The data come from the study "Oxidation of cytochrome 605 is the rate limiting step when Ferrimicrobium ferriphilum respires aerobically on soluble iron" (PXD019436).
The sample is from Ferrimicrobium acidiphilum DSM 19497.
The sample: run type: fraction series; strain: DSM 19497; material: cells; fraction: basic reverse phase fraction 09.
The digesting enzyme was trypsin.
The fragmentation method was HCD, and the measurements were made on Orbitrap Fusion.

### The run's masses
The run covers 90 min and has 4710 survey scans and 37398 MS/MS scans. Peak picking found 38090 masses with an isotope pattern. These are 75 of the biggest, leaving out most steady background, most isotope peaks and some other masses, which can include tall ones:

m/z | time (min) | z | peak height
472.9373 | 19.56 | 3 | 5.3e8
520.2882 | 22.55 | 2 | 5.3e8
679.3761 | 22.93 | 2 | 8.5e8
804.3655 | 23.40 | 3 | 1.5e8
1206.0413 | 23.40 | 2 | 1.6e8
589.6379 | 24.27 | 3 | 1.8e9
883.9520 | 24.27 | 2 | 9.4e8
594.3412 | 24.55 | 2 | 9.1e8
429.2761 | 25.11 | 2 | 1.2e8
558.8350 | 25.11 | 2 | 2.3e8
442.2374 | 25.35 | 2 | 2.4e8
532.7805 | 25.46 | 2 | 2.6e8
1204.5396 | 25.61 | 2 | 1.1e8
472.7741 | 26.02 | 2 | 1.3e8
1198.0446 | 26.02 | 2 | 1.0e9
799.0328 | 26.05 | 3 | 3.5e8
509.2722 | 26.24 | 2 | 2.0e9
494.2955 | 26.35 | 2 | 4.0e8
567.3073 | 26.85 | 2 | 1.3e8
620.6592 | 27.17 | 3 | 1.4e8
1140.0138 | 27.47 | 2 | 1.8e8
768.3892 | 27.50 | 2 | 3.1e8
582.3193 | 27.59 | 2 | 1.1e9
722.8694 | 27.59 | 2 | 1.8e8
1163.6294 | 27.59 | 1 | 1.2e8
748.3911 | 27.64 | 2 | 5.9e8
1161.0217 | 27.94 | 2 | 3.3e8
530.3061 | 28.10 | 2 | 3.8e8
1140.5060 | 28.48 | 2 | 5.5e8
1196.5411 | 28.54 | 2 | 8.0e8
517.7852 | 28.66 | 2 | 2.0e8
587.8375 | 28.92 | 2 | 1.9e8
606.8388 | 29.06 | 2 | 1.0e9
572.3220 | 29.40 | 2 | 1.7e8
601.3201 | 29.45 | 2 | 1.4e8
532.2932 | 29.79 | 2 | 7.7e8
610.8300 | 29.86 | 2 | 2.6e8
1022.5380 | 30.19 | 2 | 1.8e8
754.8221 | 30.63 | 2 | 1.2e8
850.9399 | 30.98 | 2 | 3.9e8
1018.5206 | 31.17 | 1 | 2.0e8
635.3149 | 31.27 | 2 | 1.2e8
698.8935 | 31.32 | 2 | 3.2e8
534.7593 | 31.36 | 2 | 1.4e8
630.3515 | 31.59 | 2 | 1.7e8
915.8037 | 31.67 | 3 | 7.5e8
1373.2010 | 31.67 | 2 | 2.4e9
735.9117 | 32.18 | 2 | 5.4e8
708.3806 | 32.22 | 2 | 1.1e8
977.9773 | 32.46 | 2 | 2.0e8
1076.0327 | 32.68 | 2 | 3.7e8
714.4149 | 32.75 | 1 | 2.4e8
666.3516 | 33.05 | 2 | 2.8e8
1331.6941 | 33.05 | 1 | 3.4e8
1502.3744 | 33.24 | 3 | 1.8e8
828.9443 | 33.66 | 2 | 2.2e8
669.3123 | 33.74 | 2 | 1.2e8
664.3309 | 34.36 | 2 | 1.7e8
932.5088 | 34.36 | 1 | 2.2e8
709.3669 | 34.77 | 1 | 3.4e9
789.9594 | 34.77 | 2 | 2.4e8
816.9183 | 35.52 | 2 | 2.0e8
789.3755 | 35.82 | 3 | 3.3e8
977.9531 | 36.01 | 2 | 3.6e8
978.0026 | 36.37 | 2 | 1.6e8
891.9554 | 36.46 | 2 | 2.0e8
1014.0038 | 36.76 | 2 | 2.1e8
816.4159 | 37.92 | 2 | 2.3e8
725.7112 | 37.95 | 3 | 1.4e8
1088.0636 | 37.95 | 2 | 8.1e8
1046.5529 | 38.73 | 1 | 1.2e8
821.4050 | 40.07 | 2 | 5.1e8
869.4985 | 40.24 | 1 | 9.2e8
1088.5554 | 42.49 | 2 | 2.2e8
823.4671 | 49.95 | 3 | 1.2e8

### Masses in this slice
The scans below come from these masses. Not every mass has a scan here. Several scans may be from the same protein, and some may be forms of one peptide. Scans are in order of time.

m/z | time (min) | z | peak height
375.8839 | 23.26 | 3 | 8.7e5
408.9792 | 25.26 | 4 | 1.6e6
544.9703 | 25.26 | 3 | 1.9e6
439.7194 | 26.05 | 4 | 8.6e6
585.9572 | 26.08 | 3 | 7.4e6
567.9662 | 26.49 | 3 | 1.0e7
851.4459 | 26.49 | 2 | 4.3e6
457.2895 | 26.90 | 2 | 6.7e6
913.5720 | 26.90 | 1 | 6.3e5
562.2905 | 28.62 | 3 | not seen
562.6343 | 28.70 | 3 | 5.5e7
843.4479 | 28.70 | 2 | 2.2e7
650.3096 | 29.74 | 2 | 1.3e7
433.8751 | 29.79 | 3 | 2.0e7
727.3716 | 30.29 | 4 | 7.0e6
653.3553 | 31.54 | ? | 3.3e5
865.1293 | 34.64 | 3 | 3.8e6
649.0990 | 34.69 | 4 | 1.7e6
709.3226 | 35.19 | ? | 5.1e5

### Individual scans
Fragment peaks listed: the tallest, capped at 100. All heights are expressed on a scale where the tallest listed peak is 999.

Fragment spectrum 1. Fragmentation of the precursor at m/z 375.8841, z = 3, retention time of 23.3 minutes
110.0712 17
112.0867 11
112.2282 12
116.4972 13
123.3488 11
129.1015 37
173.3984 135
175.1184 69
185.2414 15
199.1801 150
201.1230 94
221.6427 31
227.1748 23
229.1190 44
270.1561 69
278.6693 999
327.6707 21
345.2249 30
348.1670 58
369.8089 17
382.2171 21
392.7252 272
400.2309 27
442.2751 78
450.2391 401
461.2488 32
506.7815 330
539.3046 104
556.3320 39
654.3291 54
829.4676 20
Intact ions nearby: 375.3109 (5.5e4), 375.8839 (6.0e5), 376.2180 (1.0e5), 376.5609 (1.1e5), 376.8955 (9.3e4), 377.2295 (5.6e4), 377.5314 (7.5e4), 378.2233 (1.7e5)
Assigned peaks:
| m/z | ion |
|---|---|
| 175.12 | y(1) |
| 556.33 | y(4) |
| 278.67 | y(4)^2 |
| 392.73 | y(6)^2 |
| 450.24 | y(7)^2 |
| 506.78 | y(8)^2 |
| 227.17 | b(2) |
| 539.30 | y(4)-NH3 |
| 270.16 | y(4)-NH3^2 |
| 654.33 | y(5)-NH3 |
| 327.67 | y(5)-NH3^2 |
| 199.18 | a(2) |
| 201.12 | int. ID-CO |
| 229.12 | int. ID |
| 382.22 | int. PQR |
| 112.09 | imm(R-NH3) |
Proposed peptides:
  IIDLDPQRR	0.99

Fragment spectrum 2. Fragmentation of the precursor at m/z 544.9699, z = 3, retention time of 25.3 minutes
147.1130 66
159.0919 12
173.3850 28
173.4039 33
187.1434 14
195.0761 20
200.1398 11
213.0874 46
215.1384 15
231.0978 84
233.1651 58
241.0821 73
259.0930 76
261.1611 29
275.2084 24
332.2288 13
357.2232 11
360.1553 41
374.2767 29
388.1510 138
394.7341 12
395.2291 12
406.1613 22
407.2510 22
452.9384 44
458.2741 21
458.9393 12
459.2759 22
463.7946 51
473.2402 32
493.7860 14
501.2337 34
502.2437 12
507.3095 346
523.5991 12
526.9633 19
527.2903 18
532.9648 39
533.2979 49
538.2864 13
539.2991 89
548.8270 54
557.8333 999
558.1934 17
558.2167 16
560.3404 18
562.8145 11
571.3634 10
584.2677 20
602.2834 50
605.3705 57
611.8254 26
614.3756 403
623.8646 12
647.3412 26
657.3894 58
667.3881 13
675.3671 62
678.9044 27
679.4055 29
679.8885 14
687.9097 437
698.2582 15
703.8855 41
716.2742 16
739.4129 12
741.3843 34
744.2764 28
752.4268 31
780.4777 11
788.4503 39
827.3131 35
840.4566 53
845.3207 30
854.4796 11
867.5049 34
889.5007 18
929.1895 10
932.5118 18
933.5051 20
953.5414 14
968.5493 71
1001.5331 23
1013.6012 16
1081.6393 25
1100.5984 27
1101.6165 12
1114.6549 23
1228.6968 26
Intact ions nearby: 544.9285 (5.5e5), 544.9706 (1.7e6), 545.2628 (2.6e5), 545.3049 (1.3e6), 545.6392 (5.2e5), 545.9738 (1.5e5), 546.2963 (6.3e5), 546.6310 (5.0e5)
Assigned peaks:
| m/z | ion |
|---|---|
| 147.11 | y(1) |
| 275.21 | y(2) |
| 374.28 | y(3) |
| 560.34 | y(5) |
| 657.39 | y(6) |
| 407.25 | y(7)^2 |
| 463.79 | y(8)^2 |
| 507.31 | y(9)^2 |
| 1114.65 | y(10) |
| 557.83 | y(10)^2 |
| 614.38 | y(11)^2 |
| 687.91 | y(12)^2 |
| 458.94 | y(12)^3 |
| 752.43 | y(13)^2 |
| 259.09 | b(2) |
| 406.16 | b(3) |
| 548.83 | y(10)-H2O^2 |
| 605.37 | y(11)-H2O^2 |
| 678.90 | y(12)-H2O^2 |
| 241.08 | b(2)-H2O |
| 388.15 | b(3)-H2O |
| 501.23 | b(4)-H2O |
| 602.28 | b(5)-H2O |
| 231.10 | a(2) |
| 539.30 | prec-NH3^3 |
| 187.14 | int. LT-CO |
| 215.14 | int. LT |
| 233.17 | int. FL-CO |
| 261.16 | int. FL |
| 357.22 | int. SIR |
| 458.27 | int. TSIR |
| 679.41 | y(12)-H2O^2+i |
Proposed peptides:
  EEFLTSIRPGEVKK	0.99
Probable second peptide in the scan: HM[Oxidation]GTDWTIDIDGKK [z=3] - y(3) 332.23, y(6) 675.37, b(6) 744.28, y(7) 788.45, b(7) 845.32, y(8) 889.50

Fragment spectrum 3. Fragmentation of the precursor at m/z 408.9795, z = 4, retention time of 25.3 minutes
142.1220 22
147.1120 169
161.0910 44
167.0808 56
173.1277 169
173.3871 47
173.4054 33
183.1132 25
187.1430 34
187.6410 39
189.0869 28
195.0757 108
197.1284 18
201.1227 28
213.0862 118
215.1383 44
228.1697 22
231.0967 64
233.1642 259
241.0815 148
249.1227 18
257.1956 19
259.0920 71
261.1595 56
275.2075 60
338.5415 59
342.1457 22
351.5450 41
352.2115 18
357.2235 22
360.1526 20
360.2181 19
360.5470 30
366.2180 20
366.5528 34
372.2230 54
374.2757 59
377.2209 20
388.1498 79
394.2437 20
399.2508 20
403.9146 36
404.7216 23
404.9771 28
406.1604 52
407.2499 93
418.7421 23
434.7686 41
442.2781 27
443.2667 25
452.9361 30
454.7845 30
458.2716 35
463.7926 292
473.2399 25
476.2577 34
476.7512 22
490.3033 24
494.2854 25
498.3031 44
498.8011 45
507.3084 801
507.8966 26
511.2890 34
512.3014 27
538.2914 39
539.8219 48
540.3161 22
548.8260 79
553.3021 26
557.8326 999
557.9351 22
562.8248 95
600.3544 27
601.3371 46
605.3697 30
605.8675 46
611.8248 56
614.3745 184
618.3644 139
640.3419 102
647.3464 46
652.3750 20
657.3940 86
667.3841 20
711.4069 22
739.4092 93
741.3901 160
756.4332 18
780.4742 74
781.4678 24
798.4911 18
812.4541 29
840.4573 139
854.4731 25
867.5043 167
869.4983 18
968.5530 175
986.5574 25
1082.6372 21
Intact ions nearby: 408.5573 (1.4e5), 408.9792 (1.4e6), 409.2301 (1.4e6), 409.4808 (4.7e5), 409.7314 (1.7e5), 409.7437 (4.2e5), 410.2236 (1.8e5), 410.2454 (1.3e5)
Same neutral mass as scan 2, in a different charge state and at about the same time. The peaks in common include that scan's y(2), y(3), y(6), y(7)^2, y(8)^2, y(9)^2, y(10)^2 and y(11)^2.
Assigned peaks:
| m/z | ion |
|---|---|
| 147.11 | y(1) |
| 275.21 | y(2) |
| 374.28 | y(3) |
| 187.64 | y(3)^2 |
| 657.39 | y(6) |
| 407.25 | y(7)^2 |
| 463.79 | y(8)^2 |
| 507.31 | y(9)^2 |
| 338.54 | y(9)^3 |
| 557.83 | y(10)^2 |
| 372.22 | y(10)^3 |
| 614.37 | y(11)^2 |
| 259.09 | b(2) |
| 406.16 | b(3) |
| 257.20 | y(2)-H2O |
| 454.78 | y(8)-H2O^2 |
| 498.30 | y(9)-H2O^2 |
| 548.83 | y(10)-H2O^2 |
| 605.37 | y(11)-H2O^2 |
| 241.08 | b(2)-H2O |
| 388.15 | b(3)-H2O |
| 231.10 | a(2) |
| 404.72 | prec-NH3^4 |
| 161.09 | int. TS-CO |
| 173.13 | int. SI-CO |
| 183.11 | int. SI-H2O |
| 187.14 | int. LT-CO |
| 189.09 | int. TS |
| 197.13 | int. LT-H2O |
| 201.12 | int. SI |
| 215.14 | int. LT |
| 228.17 | int. VK |
| 233.16 | int. FL-CO |
| 261.16 | int. FL |
| 357.22 | int. SIR |
| 458.27 | int. TSIR |
| 511.29 | int. PGEVK |
| 498.80 | y(9)-H2O^2+i |
Proposed peptides:
  EEFLTSIRPGEVKK	0.99

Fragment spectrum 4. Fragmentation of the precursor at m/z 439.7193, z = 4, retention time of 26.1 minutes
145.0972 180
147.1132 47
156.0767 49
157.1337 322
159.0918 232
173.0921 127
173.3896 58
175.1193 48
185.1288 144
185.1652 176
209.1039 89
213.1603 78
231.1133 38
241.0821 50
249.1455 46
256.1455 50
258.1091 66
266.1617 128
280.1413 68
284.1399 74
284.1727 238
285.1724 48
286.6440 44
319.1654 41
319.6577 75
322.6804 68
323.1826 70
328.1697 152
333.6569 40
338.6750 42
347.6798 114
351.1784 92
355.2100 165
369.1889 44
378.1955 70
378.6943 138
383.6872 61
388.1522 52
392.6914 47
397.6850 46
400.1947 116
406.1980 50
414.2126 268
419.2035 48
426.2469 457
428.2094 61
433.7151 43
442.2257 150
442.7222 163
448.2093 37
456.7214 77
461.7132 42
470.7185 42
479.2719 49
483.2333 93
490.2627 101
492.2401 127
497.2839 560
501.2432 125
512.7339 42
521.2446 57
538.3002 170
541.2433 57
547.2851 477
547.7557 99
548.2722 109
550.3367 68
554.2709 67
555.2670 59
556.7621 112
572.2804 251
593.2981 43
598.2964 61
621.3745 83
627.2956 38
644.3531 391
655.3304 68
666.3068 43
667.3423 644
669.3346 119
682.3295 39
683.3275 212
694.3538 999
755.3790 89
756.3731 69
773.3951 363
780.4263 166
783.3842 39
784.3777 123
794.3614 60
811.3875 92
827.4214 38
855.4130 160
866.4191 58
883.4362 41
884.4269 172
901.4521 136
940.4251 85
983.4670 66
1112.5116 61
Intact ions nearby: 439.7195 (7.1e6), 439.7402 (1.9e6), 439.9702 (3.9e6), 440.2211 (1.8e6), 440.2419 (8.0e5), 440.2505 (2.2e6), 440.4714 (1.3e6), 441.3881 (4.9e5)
Assigned peaks:
| m/z | ion |
|---|---|
| 147.11 | y(1) |
| 284.17 | y(2) |
| 355.21 | y(3) |
| 426.25 | y(4) |
| 497.28 | y(5) |
| 249.15 | y(5)^2 |
| 644.35 | y(6) |
| 322.68 | y(6)^2 |
| 773.40 | y(7) |
| 901.45 | y(8) |
| 173.09 | b(2) |
| 572.28 | b(5) |
| 286.64 | b(5)^2 |
| 669.33 | b(6) |
| 855.41 | b(7) |
| 428.21 | b(7)^2 |
| 983.47 | b(8) |
| 492.24 | b(8)^2 |
| 1112.51 | b(9) |
| 556.76 | b(9)^2 |
| 266.16 | y(2)-H2O |
| 755.38 | y(7)-H2O |
| 756.37 | y(7)-NH3 |
| 378.20 | y(7)-H2O^2 |
| 883.44 | y(8)-H2O |
| 884.43 | y(8)-NH3 |
| 442.23 | y(8)-H2O^2 |
| 442.72 | y(8)-NH3^2 |
| 783.38 | y(13)-H2O^2 |
| 554.27 | b(5)-H2O |
| 419.20 | b(7)-H2O^2 |
| 483.23 | b(8)-H2O^2 |
| 547.76 | b(9)-H2O^2 |
| 145.10 | a(2) |
| 827.42 | a(7) |
| 209.10 | int. AH |
| 256.15 | int. PW-CO |
| 258.11 | int. QE |
| 280.14 | int. AAH |
| 284.14 | int. PW |
| 351.18 | int. AAAH |
| 369.19 | int. RDP |
| 400.19 | int. QRD |
| 501.24 | int. TQRD |
| 541.24 | int. PWQE |
| 555.27 | int. RDPW |
| 159.09 | imm(W) |
Proposed peptides:
  ATQRDPWQEFAAAHK	0.99

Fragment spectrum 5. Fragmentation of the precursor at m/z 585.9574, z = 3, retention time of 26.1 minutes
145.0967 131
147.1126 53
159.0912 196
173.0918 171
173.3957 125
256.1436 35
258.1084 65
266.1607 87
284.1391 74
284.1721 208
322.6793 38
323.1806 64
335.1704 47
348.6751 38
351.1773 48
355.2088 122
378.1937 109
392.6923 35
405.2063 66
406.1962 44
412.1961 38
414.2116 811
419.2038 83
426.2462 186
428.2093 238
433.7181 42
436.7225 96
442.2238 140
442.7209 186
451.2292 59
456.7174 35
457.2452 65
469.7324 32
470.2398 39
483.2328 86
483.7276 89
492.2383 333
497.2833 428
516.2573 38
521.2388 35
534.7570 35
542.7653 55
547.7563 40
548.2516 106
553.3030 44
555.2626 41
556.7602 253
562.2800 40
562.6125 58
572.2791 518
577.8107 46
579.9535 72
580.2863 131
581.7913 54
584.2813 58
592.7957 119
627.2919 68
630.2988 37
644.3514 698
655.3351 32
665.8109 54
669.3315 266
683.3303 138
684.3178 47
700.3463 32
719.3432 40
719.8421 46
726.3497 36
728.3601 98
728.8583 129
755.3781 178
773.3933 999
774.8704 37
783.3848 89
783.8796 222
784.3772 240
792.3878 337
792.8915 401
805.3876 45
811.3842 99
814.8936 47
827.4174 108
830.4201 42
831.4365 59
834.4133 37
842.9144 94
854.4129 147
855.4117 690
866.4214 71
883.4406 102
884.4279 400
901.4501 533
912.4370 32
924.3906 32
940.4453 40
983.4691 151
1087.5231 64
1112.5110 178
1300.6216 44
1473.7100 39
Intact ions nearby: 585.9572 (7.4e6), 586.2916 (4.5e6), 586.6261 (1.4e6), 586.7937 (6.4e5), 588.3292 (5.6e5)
Same neutral mass as scan 4, at another charge and at about the same time. Shared peaks include scan 4's y(2), y(3), y(4), y(5), y(6), y(6)^2, y(7) and y(8).
Assigned peaks:
| m/z | ion |
|---|---|
| 147.11 | y(1) |
| 284.17 | y(2) |
| 355.21 | y(3) |
| 426.25 | y(4) |
| 497.28 | y(5) |
| 644.35 | y(6) |
| 322.68 | y(6)^2 |
| 773.39 | y(7) |
| 901.45 | y(8) |
| 451.23 | y(8)^2 |
| 1087.52 | y(9) |
| 592.80 | y(10)^2 |
| 728.36 | y(12)^2 |
| 792.39 | y(13)^2 |
| 842.91 | y(14)^2 |
| 562.28 | y(14)^3 |
| 173.09 | b(2) |
| 572.28 | b(5) |
| 669.33 | b(6) |
| 335.17 | b(6)^2 |
| 855.41 | b(7) |
| 428.21 | b(7)^2 |
| 983.47 | b(8) |
| 492.24 | b(8)^2 |
| 1112.51 | b(9) |
| 556.76 | b(9)^2 |
| 630.30 | b(10)^2 |
| 665.81 | b(11)^2 |
| 266.16 | y(2)-H2O |
| 755.38 | y(7)-H2O |
| 378.19 | y(7)-H2O^2 |
| 883.44 | y(8)-H2O |
| 884.43 | y(8)-NH3 |
| 442.22 | y(8)-H2O^2 |
| 442.72 | y(8)-NH3^2 |
| 584.28 | y(10)-NH3^2 |
| 719.84 | y(12)-NH3^2 |
| 783.38 | y(13)-H2O^2 |
| 783.88 | y(13)-NH3^2 |
| 419.20 | b(7)-H2O^2 |
| 483.23 | b(8)-H2O^2 |
| 483.73 | b(8)-NH3^2 |
| 547.76 | b(9)-H2O^2 |
| 548.25 | b(9)-NH3^2 |
| 145.10 | a(2) |
| 827.42 | a(7) |
| 579.95 | prec-H2O^3 |
| 580.29 | prec-NH3^3 |
| 256.14 | int. PW-CO |
| 258.11 | int. QE |
| 284.14 | int. PW |
| 351.18 | int. AAAH |
| 412.20 | int. PWQ |
| 159.09 | imm(W) |
| 562.61 | y(14)^3+i |
| 728.86 | y(12)^2+i |
| 784.38 | y(13)-NH3^2+i |
| 792.89 | y(13)^2+i |
Proposed peptides:
  ATQRDPWQEFAAAHK	0.99

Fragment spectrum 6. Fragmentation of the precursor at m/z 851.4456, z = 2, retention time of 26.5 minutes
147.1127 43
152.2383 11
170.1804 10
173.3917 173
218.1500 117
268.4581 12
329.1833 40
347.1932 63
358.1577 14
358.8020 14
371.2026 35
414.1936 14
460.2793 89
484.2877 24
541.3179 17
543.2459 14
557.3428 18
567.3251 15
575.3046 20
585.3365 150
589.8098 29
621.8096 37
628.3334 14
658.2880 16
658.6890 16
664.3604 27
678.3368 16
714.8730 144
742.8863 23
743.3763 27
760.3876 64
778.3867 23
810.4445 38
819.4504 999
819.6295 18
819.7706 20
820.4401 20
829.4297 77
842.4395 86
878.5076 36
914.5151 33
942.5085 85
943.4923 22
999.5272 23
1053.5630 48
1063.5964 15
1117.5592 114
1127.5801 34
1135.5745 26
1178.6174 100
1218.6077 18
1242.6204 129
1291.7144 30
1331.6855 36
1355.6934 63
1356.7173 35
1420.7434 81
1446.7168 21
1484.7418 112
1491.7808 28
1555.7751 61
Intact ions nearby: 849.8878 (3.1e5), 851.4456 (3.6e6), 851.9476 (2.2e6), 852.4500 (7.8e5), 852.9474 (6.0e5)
Assigned peaks:
| m/z | ion |
|---|---|
| 147.11 | y(1) |
| 218.15 | y(2) |
| 347.19 | y(3) |
| 460.28 | y(4) |
| 575.30 | y(5) |
| 760.39 | y(7) |
| 1117.56 | y(10) |
| 1218.61 | y(11) |
| 1331.69 | y(12) |
| 1446.72 | y(13) |
| 371.20 | b(3) |
| 484.29 | b(4) |
| 585.34 | b(5) |
| 829.43 | b(7) |
| 942.51 | b(8) |
| 999.53 | b(9) |
| 1127.58 | b(10) |
| 1242.62 | b(11) |
| 621.81 | b(11)^2 |
| 1355.69 | b(12) |
| 1484.74 | b(13) |
| 742.89 | b(13)^2 |
| 1555.78 | b(14) |
| 778.39 | b(14)^2 |
| 329.18 | y(3)-H2O |
| 1053.56 | y(10)-CH4SO |
| 567.33 | b(5)-H2O |
| 878.51 | b(8)-CH4SO |
| 1063.60 | b(10)-CH4SO |
| 1178.62 | b(11)-CH4SO |
| 1420.74 | b(13)-CH4SO |
| 1491.78 | b(14)-CH4SO |
| 557.34 | a(5) |
| 914.52 | a(8) |
| 819.45 | prec-CH4SO^2 |
| 842.44 | prec-H2O^2 |
| 658.29 | int. PM[Oxidation]IGQD |
Proposed peptides:
  VRDLTPM[Oxidation]IGQDIEAK	0.99

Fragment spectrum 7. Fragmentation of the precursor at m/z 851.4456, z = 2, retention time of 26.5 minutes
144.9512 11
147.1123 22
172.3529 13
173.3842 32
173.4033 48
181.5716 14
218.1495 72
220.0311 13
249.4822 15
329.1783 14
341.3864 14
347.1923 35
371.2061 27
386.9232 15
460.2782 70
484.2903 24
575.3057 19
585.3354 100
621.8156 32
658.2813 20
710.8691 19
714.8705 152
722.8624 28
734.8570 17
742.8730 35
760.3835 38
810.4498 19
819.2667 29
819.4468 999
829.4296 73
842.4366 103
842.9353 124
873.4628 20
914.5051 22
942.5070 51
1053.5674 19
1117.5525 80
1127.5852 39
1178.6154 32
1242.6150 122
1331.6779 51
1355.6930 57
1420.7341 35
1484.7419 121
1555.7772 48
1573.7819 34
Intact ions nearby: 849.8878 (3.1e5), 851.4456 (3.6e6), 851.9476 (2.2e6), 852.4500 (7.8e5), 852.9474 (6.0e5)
Same precursor as scan 6 and at about the same time. The peaks in common include that scan's y(1), y(2), y(3), y(4), y(5), y(7), y(10) and y(12).
Assigned peaks:
| m/z | ion |
|---|---|
| 147.11 | y(1) |
| 218.15 | y(2) |
| 347.19 | y(3) |
| 460.28 | y(4) |
| 575.31 | y(5) |
| 760.38 | y(7) |
| 873.46 | y(8) |
| 1117.55 | y(10) |
| 1331.68 | y(12) |
| 371.21 | b(3) |
| 484.29 | b(4) |
| 585.34 | b(5) |
| 829.43 | b(7) |
| 942.51 | b(8) |
| 1127.59 | b(10) |
| 1242.62 | b(11) |
| 621.82 | b(11)^2 |
| 1355.69 | b(12) |
| 1484.74 | b(13) |
| 742.87 | b(13)^2 |
| 1555.78 | b(14) |
| 329.18 | y(3)-H2O |
| 1178.62 | b(11)-CH4SO |
| 1420.73 | b(13)-CH4SO |
| 819.45 | prec-CH4SO^2 |
| 842.44 | prec-H2O^2 |
| 842.94 | prec-NH3^2 |
| 658.28 | int. PM[Oxidation]IGQD |
Proposed peptides:
  VRDLTPM[Oxidation]IGQDIEAK	0.99

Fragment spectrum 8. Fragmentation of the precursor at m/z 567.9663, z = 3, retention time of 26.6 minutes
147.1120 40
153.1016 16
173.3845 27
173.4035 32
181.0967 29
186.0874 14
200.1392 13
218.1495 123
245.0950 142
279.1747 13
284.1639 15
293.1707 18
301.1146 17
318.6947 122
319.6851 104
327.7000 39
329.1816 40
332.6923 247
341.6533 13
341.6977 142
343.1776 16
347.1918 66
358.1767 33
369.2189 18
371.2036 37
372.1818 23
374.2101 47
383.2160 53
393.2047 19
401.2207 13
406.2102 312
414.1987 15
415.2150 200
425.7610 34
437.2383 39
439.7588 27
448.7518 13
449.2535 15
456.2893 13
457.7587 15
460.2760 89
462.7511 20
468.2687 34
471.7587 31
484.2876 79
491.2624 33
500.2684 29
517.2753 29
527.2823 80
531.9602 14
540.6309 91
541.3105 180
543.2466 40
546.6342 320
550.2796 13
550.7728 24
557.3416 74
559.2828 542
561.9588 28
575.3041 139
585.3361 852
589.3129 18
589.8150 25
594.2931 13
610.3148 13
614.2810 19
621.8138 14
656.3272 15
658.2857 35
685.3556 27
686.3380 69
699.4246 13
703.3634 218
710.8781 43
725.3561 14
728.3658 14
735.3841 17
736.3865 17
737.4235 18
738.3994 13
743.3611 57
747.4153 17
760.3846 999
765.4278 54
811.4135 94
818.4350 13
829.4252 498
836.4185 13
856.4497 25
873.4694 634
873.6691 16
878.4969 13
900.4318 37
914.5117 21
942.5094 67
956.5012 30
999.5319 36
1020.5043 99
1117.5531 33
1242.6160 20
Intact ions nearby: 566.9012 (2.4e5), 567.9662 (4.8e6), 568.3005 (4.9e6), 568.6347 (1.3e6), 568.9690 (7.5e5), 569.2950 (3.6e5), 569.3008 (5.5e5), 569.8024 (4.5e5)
Same neutral mass as scan 6, at another charge and at about the same time. Recurring here: scan 6's b(11)^2, y(1), y(2), y(3), y(4), y(5), y(7) and y(10).
Assigned peaks:
| m/z | ion |
|---|---|
| 147.11 | y(1) |
| 218.15 | y(2) |
| 347.19 | y(3) |
| 460.28 | y(4) |
| 575.30 | y(5) |
| 703.36 | y(6) |
| 760.38 | y(7) |
| 873.47 | y(8) |
| 437.24 | y(8)^2 |
| 1020.50 | y(9) |
| 1117.55 | y(10) |
| 559.28 | y(10)^2 |
| 371.20 | b(3) |
| 484.29 | b(4) |
| 585.34 | b(5) |
| 293.17 | b(5)^2 |
| 341.70 | b(6)^2 |
| 829.43 | b(7) |
| 415.22 | b(7)^2 |
| 942.51 | b(8) |
| 471.76 | b(8)^2 |
| 999.53 | b(9) |
| 500.27 | b(9)^2 |
| 1242.62 | b(11) |
| 621.81 | b(11)^2 |
| 200.14 | y(2)-H2O |
| 329.18 | y(3)-H2O |
| 685.36 | y(6)-H2O |
| 686.34 | y(6)-NH3 |
| 343.18 | y(6)-H2O^2 |
| 743.36 | y(7)-NH3 |
| 372.18 | y(7)-NH3^2 |
| 856.45 | y(8)-NH3 |
| 956.50 | y(9)-CH4SO |
| 527.28 | y(10)-CH4SO^2 |
| 550.28 | y(10)-H2O^2 |
| 550.77 | y(10)-NH3^2 |
| 284.16 | b(5)-H2O^2 |
| 332.69 | b(6)-H2O^2 |
| 765.43 | b(7)-CH4SO |
| 811.41 | b(7)-H2O |
| 406.21 | b(7)-H2O^2 |
| 462.75 | b(8)-H2O^2 |
| 491.26 | b(9)-H2O^2 |
| 557.34 | a(5) |
| 914.51 | a(8) |
| 546.63 | prec-CH4SO^3 |
| 561.96 | prec-H2O^3 |
| 186.09 | int. GQ |
| 245.10 | int. PM[Oxidation] |
| 301.11 | int. GQD |
| 358.18 | int. PM[Oxidation]I |
| 414.20 | int. IGQD |
| 658.29 | int. PM[Oxidation]IGQD |
Proposed peptides:
  VRDLTPM[Oxidation]IGQDIEAK	0.99

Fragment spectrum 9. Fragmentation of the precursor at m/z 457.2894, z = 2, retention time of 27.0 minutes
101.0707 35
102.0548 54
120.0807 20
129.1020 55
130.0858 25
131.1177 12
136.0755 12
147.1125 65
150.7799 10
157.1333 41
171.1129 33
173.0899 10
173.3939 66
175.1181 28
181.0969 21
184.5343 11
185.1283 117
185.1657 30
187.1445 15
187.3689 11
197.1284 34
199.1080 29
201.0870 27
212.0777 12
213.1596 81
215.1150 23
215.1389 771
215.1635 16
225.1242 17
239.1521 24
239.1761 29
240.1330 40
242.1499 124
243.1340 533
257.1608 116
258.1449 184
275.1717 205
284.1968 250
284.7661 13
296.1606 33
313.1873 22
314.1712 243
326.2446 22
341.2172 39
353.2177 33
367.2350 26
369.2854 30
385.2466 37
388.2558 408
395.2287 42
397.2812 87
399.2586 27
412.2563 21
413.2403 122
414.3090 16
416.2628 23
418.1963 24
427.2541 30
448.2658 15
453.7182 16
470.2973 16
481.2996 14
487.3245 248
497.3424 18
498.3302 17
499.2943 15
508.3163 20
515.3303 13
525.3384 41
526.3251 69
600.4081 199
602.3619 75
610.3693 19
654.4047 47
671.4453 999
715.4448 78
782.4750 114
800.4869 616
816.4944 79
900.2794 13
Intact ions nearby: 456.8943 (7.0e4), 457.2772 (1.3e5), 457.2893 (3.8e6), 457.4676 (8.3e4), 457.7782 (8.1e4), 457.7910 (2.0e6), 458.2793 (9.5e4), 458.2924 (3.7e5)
Assigned peaks:
| m/z | ion |
|---|---|
| 147.11 | y(1) |
| 275.17 | y(2) |
| 388.26 | y(3) |
| 487.32 | y(4) |
| 600.41 | y(5) |
| 671.45 | y(6) |
| 800.49 | y(7) |
| 243.13 | b(2) |
| 314.17 | b(3) |
| 427.25 | b(4) |
| 526.33 | b(5) |
| 129.10 | y(1)-H2O |
| 130.09 | y(1)-NH3 |
| 257.16 | y(2)-H2O |
| 258.14 | y(2)-NH3 |
| 470.30 | y(4)-NH3 |
| 782.48 | y(7)-H2O |
| 225.12 | b(2)-H2O |
| 296.16 | b(3)-H2O |
| 508.32 | b(5)-H2O |
| 215.14 | a(2) |
| 399.26 | a(4) |
| 498.33 | a(5) |
| 157.13 | int. AL-CO |
| 185.13 | int. AL |
| 185.17 | int. LV-CO |
| 201.09 | int. EA |
| 213.16 | int. LV |
| 242.15 | int. LQ |
| 284.20 | int. ALV |
| 326.24 | int. LVL |
| 341.22 | int. VLQ |
| 397.28 | int. ALVL |
| 413.24 | int. EALV |
| 101.07 | imm(Q) |
| 102.05 | imm(E) |
Proposed peptides:
  IEALVLQK	0.99

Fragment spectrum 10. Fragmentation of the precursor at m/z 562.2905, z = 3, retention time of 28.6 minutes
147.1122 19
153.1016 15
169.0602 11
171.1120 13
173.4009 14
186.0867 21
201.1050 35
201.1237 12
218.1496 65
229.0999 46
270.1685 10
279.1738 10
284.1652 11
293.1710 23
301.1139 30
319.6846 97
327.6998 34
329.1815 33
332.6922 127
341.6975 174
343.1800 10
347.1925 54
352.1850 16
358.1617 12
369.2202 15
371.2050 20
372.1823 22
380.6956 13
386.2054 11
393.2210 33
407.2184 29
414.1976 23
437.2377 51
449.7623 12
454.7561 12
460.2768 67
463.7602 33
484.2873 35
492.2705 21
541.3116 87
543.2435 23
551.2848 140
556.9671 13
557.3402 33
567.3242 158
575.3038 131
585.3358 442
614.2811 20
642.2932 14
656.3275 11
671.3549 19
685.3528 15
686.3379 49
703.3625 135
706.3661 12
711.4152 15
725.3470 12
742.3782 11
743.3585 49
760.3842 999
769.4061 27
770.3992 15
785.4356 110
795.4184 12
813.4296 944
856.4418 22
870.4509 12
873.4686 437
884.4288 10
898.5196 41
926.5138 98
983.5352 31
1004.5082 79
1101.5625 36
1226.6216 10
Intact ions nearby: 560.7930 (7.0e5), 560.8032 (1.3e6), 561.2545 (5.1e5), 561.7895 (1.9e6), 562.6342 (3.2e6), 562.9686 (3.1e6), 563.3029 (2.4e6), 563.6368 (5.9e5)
Assigned peaks: nothing assigned
Proposed peptides: no peptide assigned

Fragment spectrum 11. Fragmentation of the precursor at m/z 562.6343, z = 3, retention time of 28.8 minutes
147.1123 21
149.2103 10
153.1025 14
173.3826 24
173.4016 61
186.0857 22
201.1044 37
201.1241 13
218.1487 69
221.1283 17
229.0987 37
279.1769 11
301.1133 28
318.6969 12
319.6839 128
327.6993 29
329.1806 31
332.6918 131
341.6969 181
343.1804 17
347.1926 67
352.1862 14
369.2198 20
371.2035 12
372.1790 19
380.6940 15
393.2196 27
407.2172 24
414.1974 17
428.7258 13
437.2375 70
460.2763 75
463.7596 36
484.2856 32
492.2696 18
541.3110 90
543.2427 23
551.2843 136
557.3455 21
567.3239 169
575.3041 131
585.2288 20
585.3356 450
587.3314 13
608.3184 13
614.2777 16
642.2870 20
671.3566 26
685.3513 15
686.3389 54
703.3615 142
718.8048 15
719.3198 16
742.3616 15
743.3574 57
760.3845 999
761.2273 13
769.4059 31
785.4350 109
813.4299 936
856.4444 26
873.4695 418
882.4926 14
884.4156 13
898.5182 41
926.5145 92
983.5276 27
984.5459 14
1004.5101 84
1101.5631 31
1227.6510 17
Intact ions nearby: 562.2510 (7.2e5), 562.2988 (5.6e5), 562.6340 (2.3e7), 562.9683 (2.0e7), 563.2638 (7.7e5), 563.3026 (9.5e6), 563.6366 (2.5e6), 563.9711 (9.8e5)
Relative to scan 6, the neutral mass is about 16.00 Da lighter. The peaks in common include scan 6's b(4), b(5), y(1), y(2), y(3), y(4), y(5) and y(7). Shifted by that mass: that scan's b(7) to 813.43, b(8) to 926.51, b(9) to 983.53, y(10) to 1101.56.
Assigned peaks:
| m/z | ion |
|---|---|
| 147.11 | y(1) |
| 218.15 | y(2) |
| 347.19 | y(3) |
| 460.28 | y(4) |
| 575.30 | y(5) |
| 703.36 | y(6) |
| 352.19 | y(6)^2 |
| 760.38 | y(7) |
| 380.69 | y(7)^2 |
| 873.47 | y(8) |
| 437.24 | y(8)^2 |
| 1004.51 | y(9) |
| 1101.56 | y(10) |
| 551.28 | y(10)^2 |
| 371.20 | b(3) |
| 484.29 | b(4) |
| 585.34 | b(5) |
| 341.70 | b(6)^2 |
| 813.43 | b(7) |
| 407.22 | b(7)^2 |
| 926.51 | b(8) |
| 463.76 | b(8)^2 |
| 983.53 | b(9) |
| 492.27 | b(9)^2 |
| 201.12 | y(2)-NH3 |
| 329.18 | y(3)-H2O |
| 685.35 | y(6)-H2O |
| 686.34 | y(6)-NH3 |
| 343.18 | y(6)-H2O^2 |
| 743.36 | y(7)-NH3 |
| 372.18 | y(7)-NH3^2 |
| 856.44 | y(8)-NH3 |
| 428.73 | y(8)-NH3^2 |
| 567.32 | b(5)-H2O |
| 332.69 | b(6)-H2O^2 |
| 785.44 | a(7) |
| 898.52 | a(8) |
| 186.09 | int. GQ |
| 201.10 | int. PM-CO |
| 229.10 | int. PM |
| 301.11 | int. GQD |
| 414.20 | int. IGQD |
| 642.29 | int. PMIGQD |
Proposed peptides:
  VRDLTPMIGQDIEAK	0.99

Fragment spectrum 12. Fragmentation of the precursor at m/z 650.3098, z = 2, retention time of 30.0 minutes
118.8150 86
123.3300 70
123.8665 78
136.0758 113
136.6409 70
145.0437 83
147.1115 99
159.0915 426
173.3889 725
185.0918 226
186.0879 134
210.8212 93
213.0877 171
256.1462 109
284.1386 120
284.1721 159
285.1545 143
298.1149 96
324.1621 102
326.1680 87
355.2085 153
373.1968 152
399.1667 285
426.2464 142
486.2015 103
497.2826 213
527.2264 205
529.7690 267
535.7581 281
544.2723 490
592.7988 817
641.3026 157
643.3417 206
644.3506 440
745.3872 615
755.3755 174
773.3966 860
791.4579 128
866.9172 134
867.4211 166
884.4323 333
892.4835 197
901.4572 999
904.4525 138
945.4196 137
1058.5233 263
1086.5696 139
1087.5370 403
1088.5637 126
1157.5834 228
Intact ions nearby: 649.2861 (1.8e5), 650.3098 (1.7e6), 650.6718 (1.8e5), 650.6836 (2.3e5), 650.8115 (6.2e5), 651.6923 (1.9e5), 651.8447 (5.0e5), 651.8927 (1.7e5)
Relative to scan 4, the neutral mass is about 456.24 Da lighter. Shared peaks include scan 4's y(1), y(2), y(3), y(4), y(5), y(6), y(7) and y(8). Shifted by that mass: scan 4's b(6) to 213.09 (b(2) here), b(7) to 399.17 (b(3) here), b(8) to 527.23 (b(4) here).
Assigned peaks:
| m/z | ion |
|---|---|
| 147.11 | y(1) |
| 284.17 | y(2) |
| 355.21 | y(3) |
| 426.25 | y(4) |
| 497.28 | y(5) |
| 644.35 | y(6) |
| 773.40 | y(7) |
| 901.46 | y(8) |
| 1087.54 | y(9) |
| 544.27 | y(9)^2 |
| 592.80 | y(10)^2 |
| 213.09 | b(2) |
| 399.17 | b(3) |
| 527.23 | b(4) |
| 945.42 | b(8) |
| 755.38 | y(7)-H2O |
| 884.43 | y(8)-NH3 |
| 535.76 | y(9)-NH3^2 |
| 185.09 | a(2) |
| 641.30 | prec-H2O^2 |
| 256.15 | int. PW-CO |
| 284.14 | int. PW |
| 159.09 | imm(W) |
Proposed peptides:
  DPWQEFAAAHK	0.99

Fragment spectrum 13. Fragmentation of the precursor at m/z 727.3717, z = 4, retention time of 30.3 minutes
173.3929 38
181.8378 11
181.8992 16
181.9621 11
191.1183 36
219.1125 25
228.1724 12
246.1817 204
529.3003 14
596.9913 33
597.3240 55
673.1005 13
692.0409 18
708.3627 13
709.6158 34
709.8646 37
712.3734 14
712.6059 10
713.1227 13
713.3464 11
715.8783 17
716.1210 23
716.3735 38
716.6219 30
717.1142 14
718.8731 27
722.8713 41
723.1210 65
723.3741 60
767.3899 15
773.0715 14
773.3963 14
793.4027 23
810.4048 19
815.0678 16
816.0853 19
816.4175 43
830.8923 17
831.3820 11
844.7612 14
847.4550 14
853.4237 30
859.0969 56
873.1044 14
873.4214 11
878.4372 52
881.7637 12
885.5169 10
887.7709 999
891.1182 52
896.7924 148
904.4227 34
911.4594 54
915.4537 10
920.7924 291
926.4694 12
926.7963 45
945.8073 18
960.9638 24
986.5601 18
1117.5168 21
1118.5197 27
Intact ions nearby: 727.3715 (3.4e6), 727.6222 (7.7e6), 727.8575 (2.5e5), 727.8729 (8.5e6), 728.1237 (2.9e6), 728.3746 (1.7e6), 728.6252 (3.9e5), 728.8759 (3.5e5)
Assigned peaks:
| m/z | ion |
|---|---|
| 246.18 | y(2) |
| 529.30 | y(5) |
| 885.52 | y(8) |
| 986.56 | y(9) |
| 596.99 | y(15)^3 |
| 692.04 | y(17)^3 |
| 773.07 | y(19)^3 |
| 816.09 | y(20)^3 |
| 859.10 | y(21)^3 |
| 896.79 | y(22)^3 |
| 945.81 | y(23)^3 |
| 709.62 | y(23)^4 |
| 219.11 | b(2) |
| 1118.52 | b(9) |
| 830.89 | b(13)^2 |
| 904.42 | b(14)^2 |
| 960.96 | b(15)^2 |
| 793.40 | b(19)^3 |
| 844.76 | b(21)^3 |
| 887.77 | b(22)^3 |
| 920.79 | b(23)^3 |
| 228.17 | y(2)-H2O |
| 191.12 | a(2) |
| 722.87 | prec-H2O^4 |
| 723.12 | prec-NH3^4 |
| 597.32 | y(15)^3+i |
| 709.86 | y(23)^4+i |
| 723.37 | prec-NH3^4+i |
| 816.42 | y(20)^3+i |
Proposed peptides:
  AFLEENQ[Deamidated]REQREEFLTSIRPGEVK	0.35
  AFLEEN[Deamidated]QREQREEFLTSIRPGEVK	0.30
  AFLEENQREQ[Deamidated]REEFLTSIRPGEVK	0.25
These differ only in where the modification sits.

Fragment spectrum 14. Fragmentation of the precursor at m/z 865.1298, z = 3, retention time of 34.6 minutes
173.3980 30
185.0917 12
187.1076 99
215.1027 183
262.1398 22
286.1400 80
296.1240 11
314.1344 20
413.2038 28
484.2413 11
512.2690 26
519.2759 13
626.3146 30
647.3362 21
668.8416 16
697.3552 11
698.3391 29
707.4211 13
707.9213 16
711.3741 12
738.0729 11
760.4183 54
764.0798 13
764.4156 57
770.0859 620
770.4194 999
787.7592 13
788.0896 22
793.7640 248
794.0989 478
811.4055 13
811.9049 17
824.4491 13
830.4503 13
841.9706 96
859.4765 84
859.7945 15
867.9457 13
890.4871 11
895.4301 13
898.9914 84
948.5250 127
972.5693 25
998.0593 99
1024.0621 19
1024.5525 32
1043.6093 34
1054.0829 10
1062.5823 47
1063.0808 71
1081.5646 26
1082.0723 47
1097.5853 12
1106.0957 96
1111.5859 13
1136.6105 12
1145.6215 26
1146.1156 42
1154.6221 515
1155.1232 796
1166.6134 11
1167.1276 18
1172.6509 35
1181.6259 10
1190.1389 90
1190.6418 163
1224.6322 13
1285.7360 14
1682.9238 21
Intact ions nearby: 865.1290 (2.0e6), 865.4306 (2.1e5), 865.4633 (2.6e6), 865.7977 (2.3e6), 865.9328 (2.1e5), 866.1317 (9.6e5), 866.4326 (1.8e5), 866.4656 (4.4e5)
Assigned peaks:
| m/z | ion |
|---|---|
| 262.14 | y(2) |
| 519.28 | y(4) |
| 647.34 | y(5) |
| 760.42 | y(6) |
| 972.57 | y(8) |
| 1043.61 | y(9) |
| 1172.65 | y(10) |
| 1285.74 | y(11) |
| 707.42 | y(12)^2 |
| 1682.92 | y(15) |
| 841.97 | y(15)^2 |
| 898.99 | y(16)^2 |
| 948.53 | y(17)^2 |
| 998.06 | y(18)^2 |
| 1062.58 | y(19)^2 |
| 1106.10 | y(20)^2 |
| 1154.62 | y(21)^2 |
| 770.09 | y(21)^3 |
| 1190.14 | y(22)^2 |
| 793.76 | y(22)^3 |
| 215.10 | b(2) |
| 286.14 | b(3) |
| 698.34 | b(7) |
| 711.37 | b(14)^2 |
| 811.41 | b(16)^2 |
| 867.95 | b(17)^2 |
| 1166.61 | b(22)^2 |
| 1097.59 | y(20)-NH3^2 |
| 1145.62 | y(21)-H2O^2 |
| 1146.12 | y(21)-NH3^2 |
| 1181.63 | y(22)-NH3^2 |
| 187.11 | a(2) |
| 296.12 | int. PSE-H2O |
| 314.13 | int. PSE |
| 413.20 | int. PSEV |
| 512.27 | int. PSEVV |
| 626.31 | int. PSEVVN |
| 707.92 | y(12)^2+i |
| 770.42 | y(21)^3+i |
| 794.10 | y(22)^3+i |
| 811.90 | b(16)^2+i |
| 1063.08 | y(19)^2+i |
| 1155.12 | y(21)^2+i |
| 1190.64 | y(22)^2+i |
Proposed peptides:
  DVAPSEVVNPGDKIEALVLQKEDK	0.99

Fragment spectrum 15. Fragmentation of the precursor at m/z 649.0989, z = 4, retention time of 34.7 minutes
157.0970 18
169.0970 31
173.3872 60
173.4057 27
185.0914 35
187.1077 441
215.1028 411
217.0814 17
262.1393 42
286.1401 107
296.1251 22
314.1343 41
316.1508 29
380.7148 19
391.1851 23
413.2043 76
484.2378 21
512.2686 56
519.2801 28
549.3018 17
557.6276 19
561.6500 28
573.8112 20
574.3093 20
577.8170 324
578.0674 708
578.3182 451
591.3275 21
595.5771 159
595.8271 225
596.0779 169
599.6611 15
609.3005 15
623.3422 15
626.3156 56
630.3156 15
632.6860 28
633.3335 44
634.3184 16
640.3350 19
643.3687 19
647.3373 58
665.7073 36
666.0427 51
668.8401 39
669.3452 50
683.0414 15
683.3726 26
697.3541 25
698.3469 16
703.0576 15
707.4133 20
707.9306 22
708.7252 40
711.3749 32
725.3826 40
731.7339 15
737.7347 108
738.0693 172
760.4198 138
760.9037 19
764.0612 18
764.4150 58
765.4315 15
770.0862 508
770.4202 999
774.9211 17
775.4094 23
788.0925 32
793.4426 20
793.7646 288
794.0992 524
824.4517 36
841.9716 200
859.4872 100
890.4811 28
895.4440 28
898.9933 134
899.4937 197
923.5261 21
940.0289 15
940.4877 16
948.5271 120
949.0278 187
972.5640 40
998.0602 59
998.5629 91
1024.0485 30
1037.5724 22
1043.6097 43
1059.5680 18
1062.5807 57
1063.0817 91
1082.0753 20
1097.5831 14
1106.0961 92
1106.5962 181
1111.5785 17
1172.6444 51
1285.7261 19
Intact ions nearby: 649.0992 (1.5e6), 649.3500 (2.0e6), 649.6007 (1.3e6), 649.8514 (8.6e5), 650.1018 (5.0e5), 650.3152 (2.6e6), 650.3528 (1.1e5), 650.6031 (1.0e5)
The same neutral mass as scan 14, at another charge and at about the same time. Shared peaks include scan 14's y(15)^2, y(16)^2, y(17)^2, y(18)^2, y(19)^2, y(20)^2, y(21)^3 and y(22)^3.
Assigned peaks:
| m/z | ion |
|---|---|
| 262.14 | y(2) |
| 391.19 | y(3) |
| 519.28 | y(4) |
| 647.34 | y(5) |
| 760.42 | y(6) |
| 380.71 | y(6)^2 |
| 859.49 | y(7) |
| 972.56 | y(8) |
| 1043.61 | y(9) |
| 1172.64 | y(10) |
| 1285.73 | y(11) |
| 643.37 | y(11)^2 |
| 707.41 | y(12)^2 |
| 793.44 | y(14)^2 |
| 841.97 | y(15)^2 |
| 561.65 | y(15)^3 |
| 898.99 | y(16)^2 |
| 599.66 | y(16)^3 |
| 948.53 | y(17)^2 |
| 632.69 | y(17)^3 |
| 998.06 | y(18)^2 |
| 665.71 | y(18)^3 |
| 1062.58 | y(19)^2 |
| 708.73 | y(19)^3 |
| 1106.10 | y(20)^2 |
| 737.73 | y(20)^3 |
| 770.09 | y(21)^3 |
| 577.82 | y(21)^4 |
| 793.76 | y(22)^3 |
| 595.58 | y(22)^4 |
| 215.10 | b(2) |
| 286.14 | b(3) |
| 711.37 | b(14)^2 |
| 630.32 | y(5)-NH3 |
| 578.32 | y(10)-NH3^2 |
| 890.48 | y(16)-NH3^2 |
| 1097.58 | y(20)-NH3^2 |
| 187.11 | a(2) |
| 157.10 | int. PS-CO |
| 169.10 | int. AP |
| 185.09 | int. PS |
| 217.08 | int. SE |
| 296.13 | int. PSE-H2O |
| 314.13 | int. PSE |
| 316.15 | int. SEV |
| 413.20 | int. PSEV |
| 512.27 | int. PSEVV |
| 626.32 | int. PSEVVN |
| 640.34 | int. PGDKIE |
| 578.07 | y(21)^4+i |
| 595.83 | y(22)^4+i |
| 596.08 | y(22)^4+2i |
| 666.04 | y(18)^3+i |
| 738.07 | y(20)^3+i |
| 770.42 | y(21)^3+i |
| 794.10 | y(22)^3+i |
| 899.49 | y(16)^2+i |
| 949.03 | y(17)^2+i |
| 998.56 | y(18)^2+i |
| 1063.08 | y(19)^2+i |
| 1106.60 | y(20)^2+i |
Proposed peptides:
  DVAPSEVVNPGDKIEALVLQKEDK	0.99

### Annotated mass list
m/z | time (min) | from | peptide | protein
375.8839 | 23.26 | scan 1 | IIDLDPQRR | rpsA
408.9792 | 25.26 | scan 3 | EEFLTSIRPGEVKK | rpsA
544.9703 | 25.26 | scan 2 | EEFLTSIRPGEVKK | rpsA
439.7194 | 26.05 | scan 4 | ATQRDPWQEFAAAHK | rpsA
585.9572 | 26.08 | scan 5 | ATQRDPWQEFAAAHK | rpsA
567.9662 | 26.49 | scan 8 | VRDLTPM[Oxidation]IGQDIEAK | rpsA
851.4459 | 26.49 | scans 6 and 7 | VRDLTPM[Oxidation]IGQDIEAK | rpsA
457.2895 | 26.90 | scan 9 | IEALVLQK | rpsA
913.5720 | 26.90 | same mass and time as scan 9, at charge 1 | IEALVLQK | rpsA
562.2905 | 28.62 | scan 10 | unknown | -
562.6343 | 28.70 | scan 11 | VRDLTPMIGQDIEAK | rpsA
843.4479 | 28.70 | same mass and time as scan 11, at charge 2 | VRDLTPMIGQDIEAK | rpsA
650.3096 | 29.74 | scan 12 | DPWQEFAAAHK | rpsA
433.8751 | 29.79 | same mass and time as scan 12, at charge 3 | DPWQEFAAAHK | rpsA
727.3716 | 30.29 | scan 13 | AFLEENQ[Deamidated]REQREEFLTSIRPGEVK (site uncertain) | rpsA
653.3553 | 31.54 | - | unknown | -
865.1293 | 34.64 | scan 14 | DVAPSEVVNPGDKIEALVLQKEDK | rpsA
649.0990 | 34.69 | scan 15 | DVAPSEVVNPGDKIEALVLQKEDK | rpsA
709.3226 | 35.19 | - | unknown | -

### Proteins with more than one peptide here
- Scans 1, 2, 3, 4, 5, 6, 7, 8, 9, 11, 12, 13, 14 and 15: 8 peptides of 30S ribosomal protein S1 (rpsA, A0A0D8FSJ1). These scans cover residues 80-103, 165-179, 196-220, 285-299 and 355-363 of its 414 residues.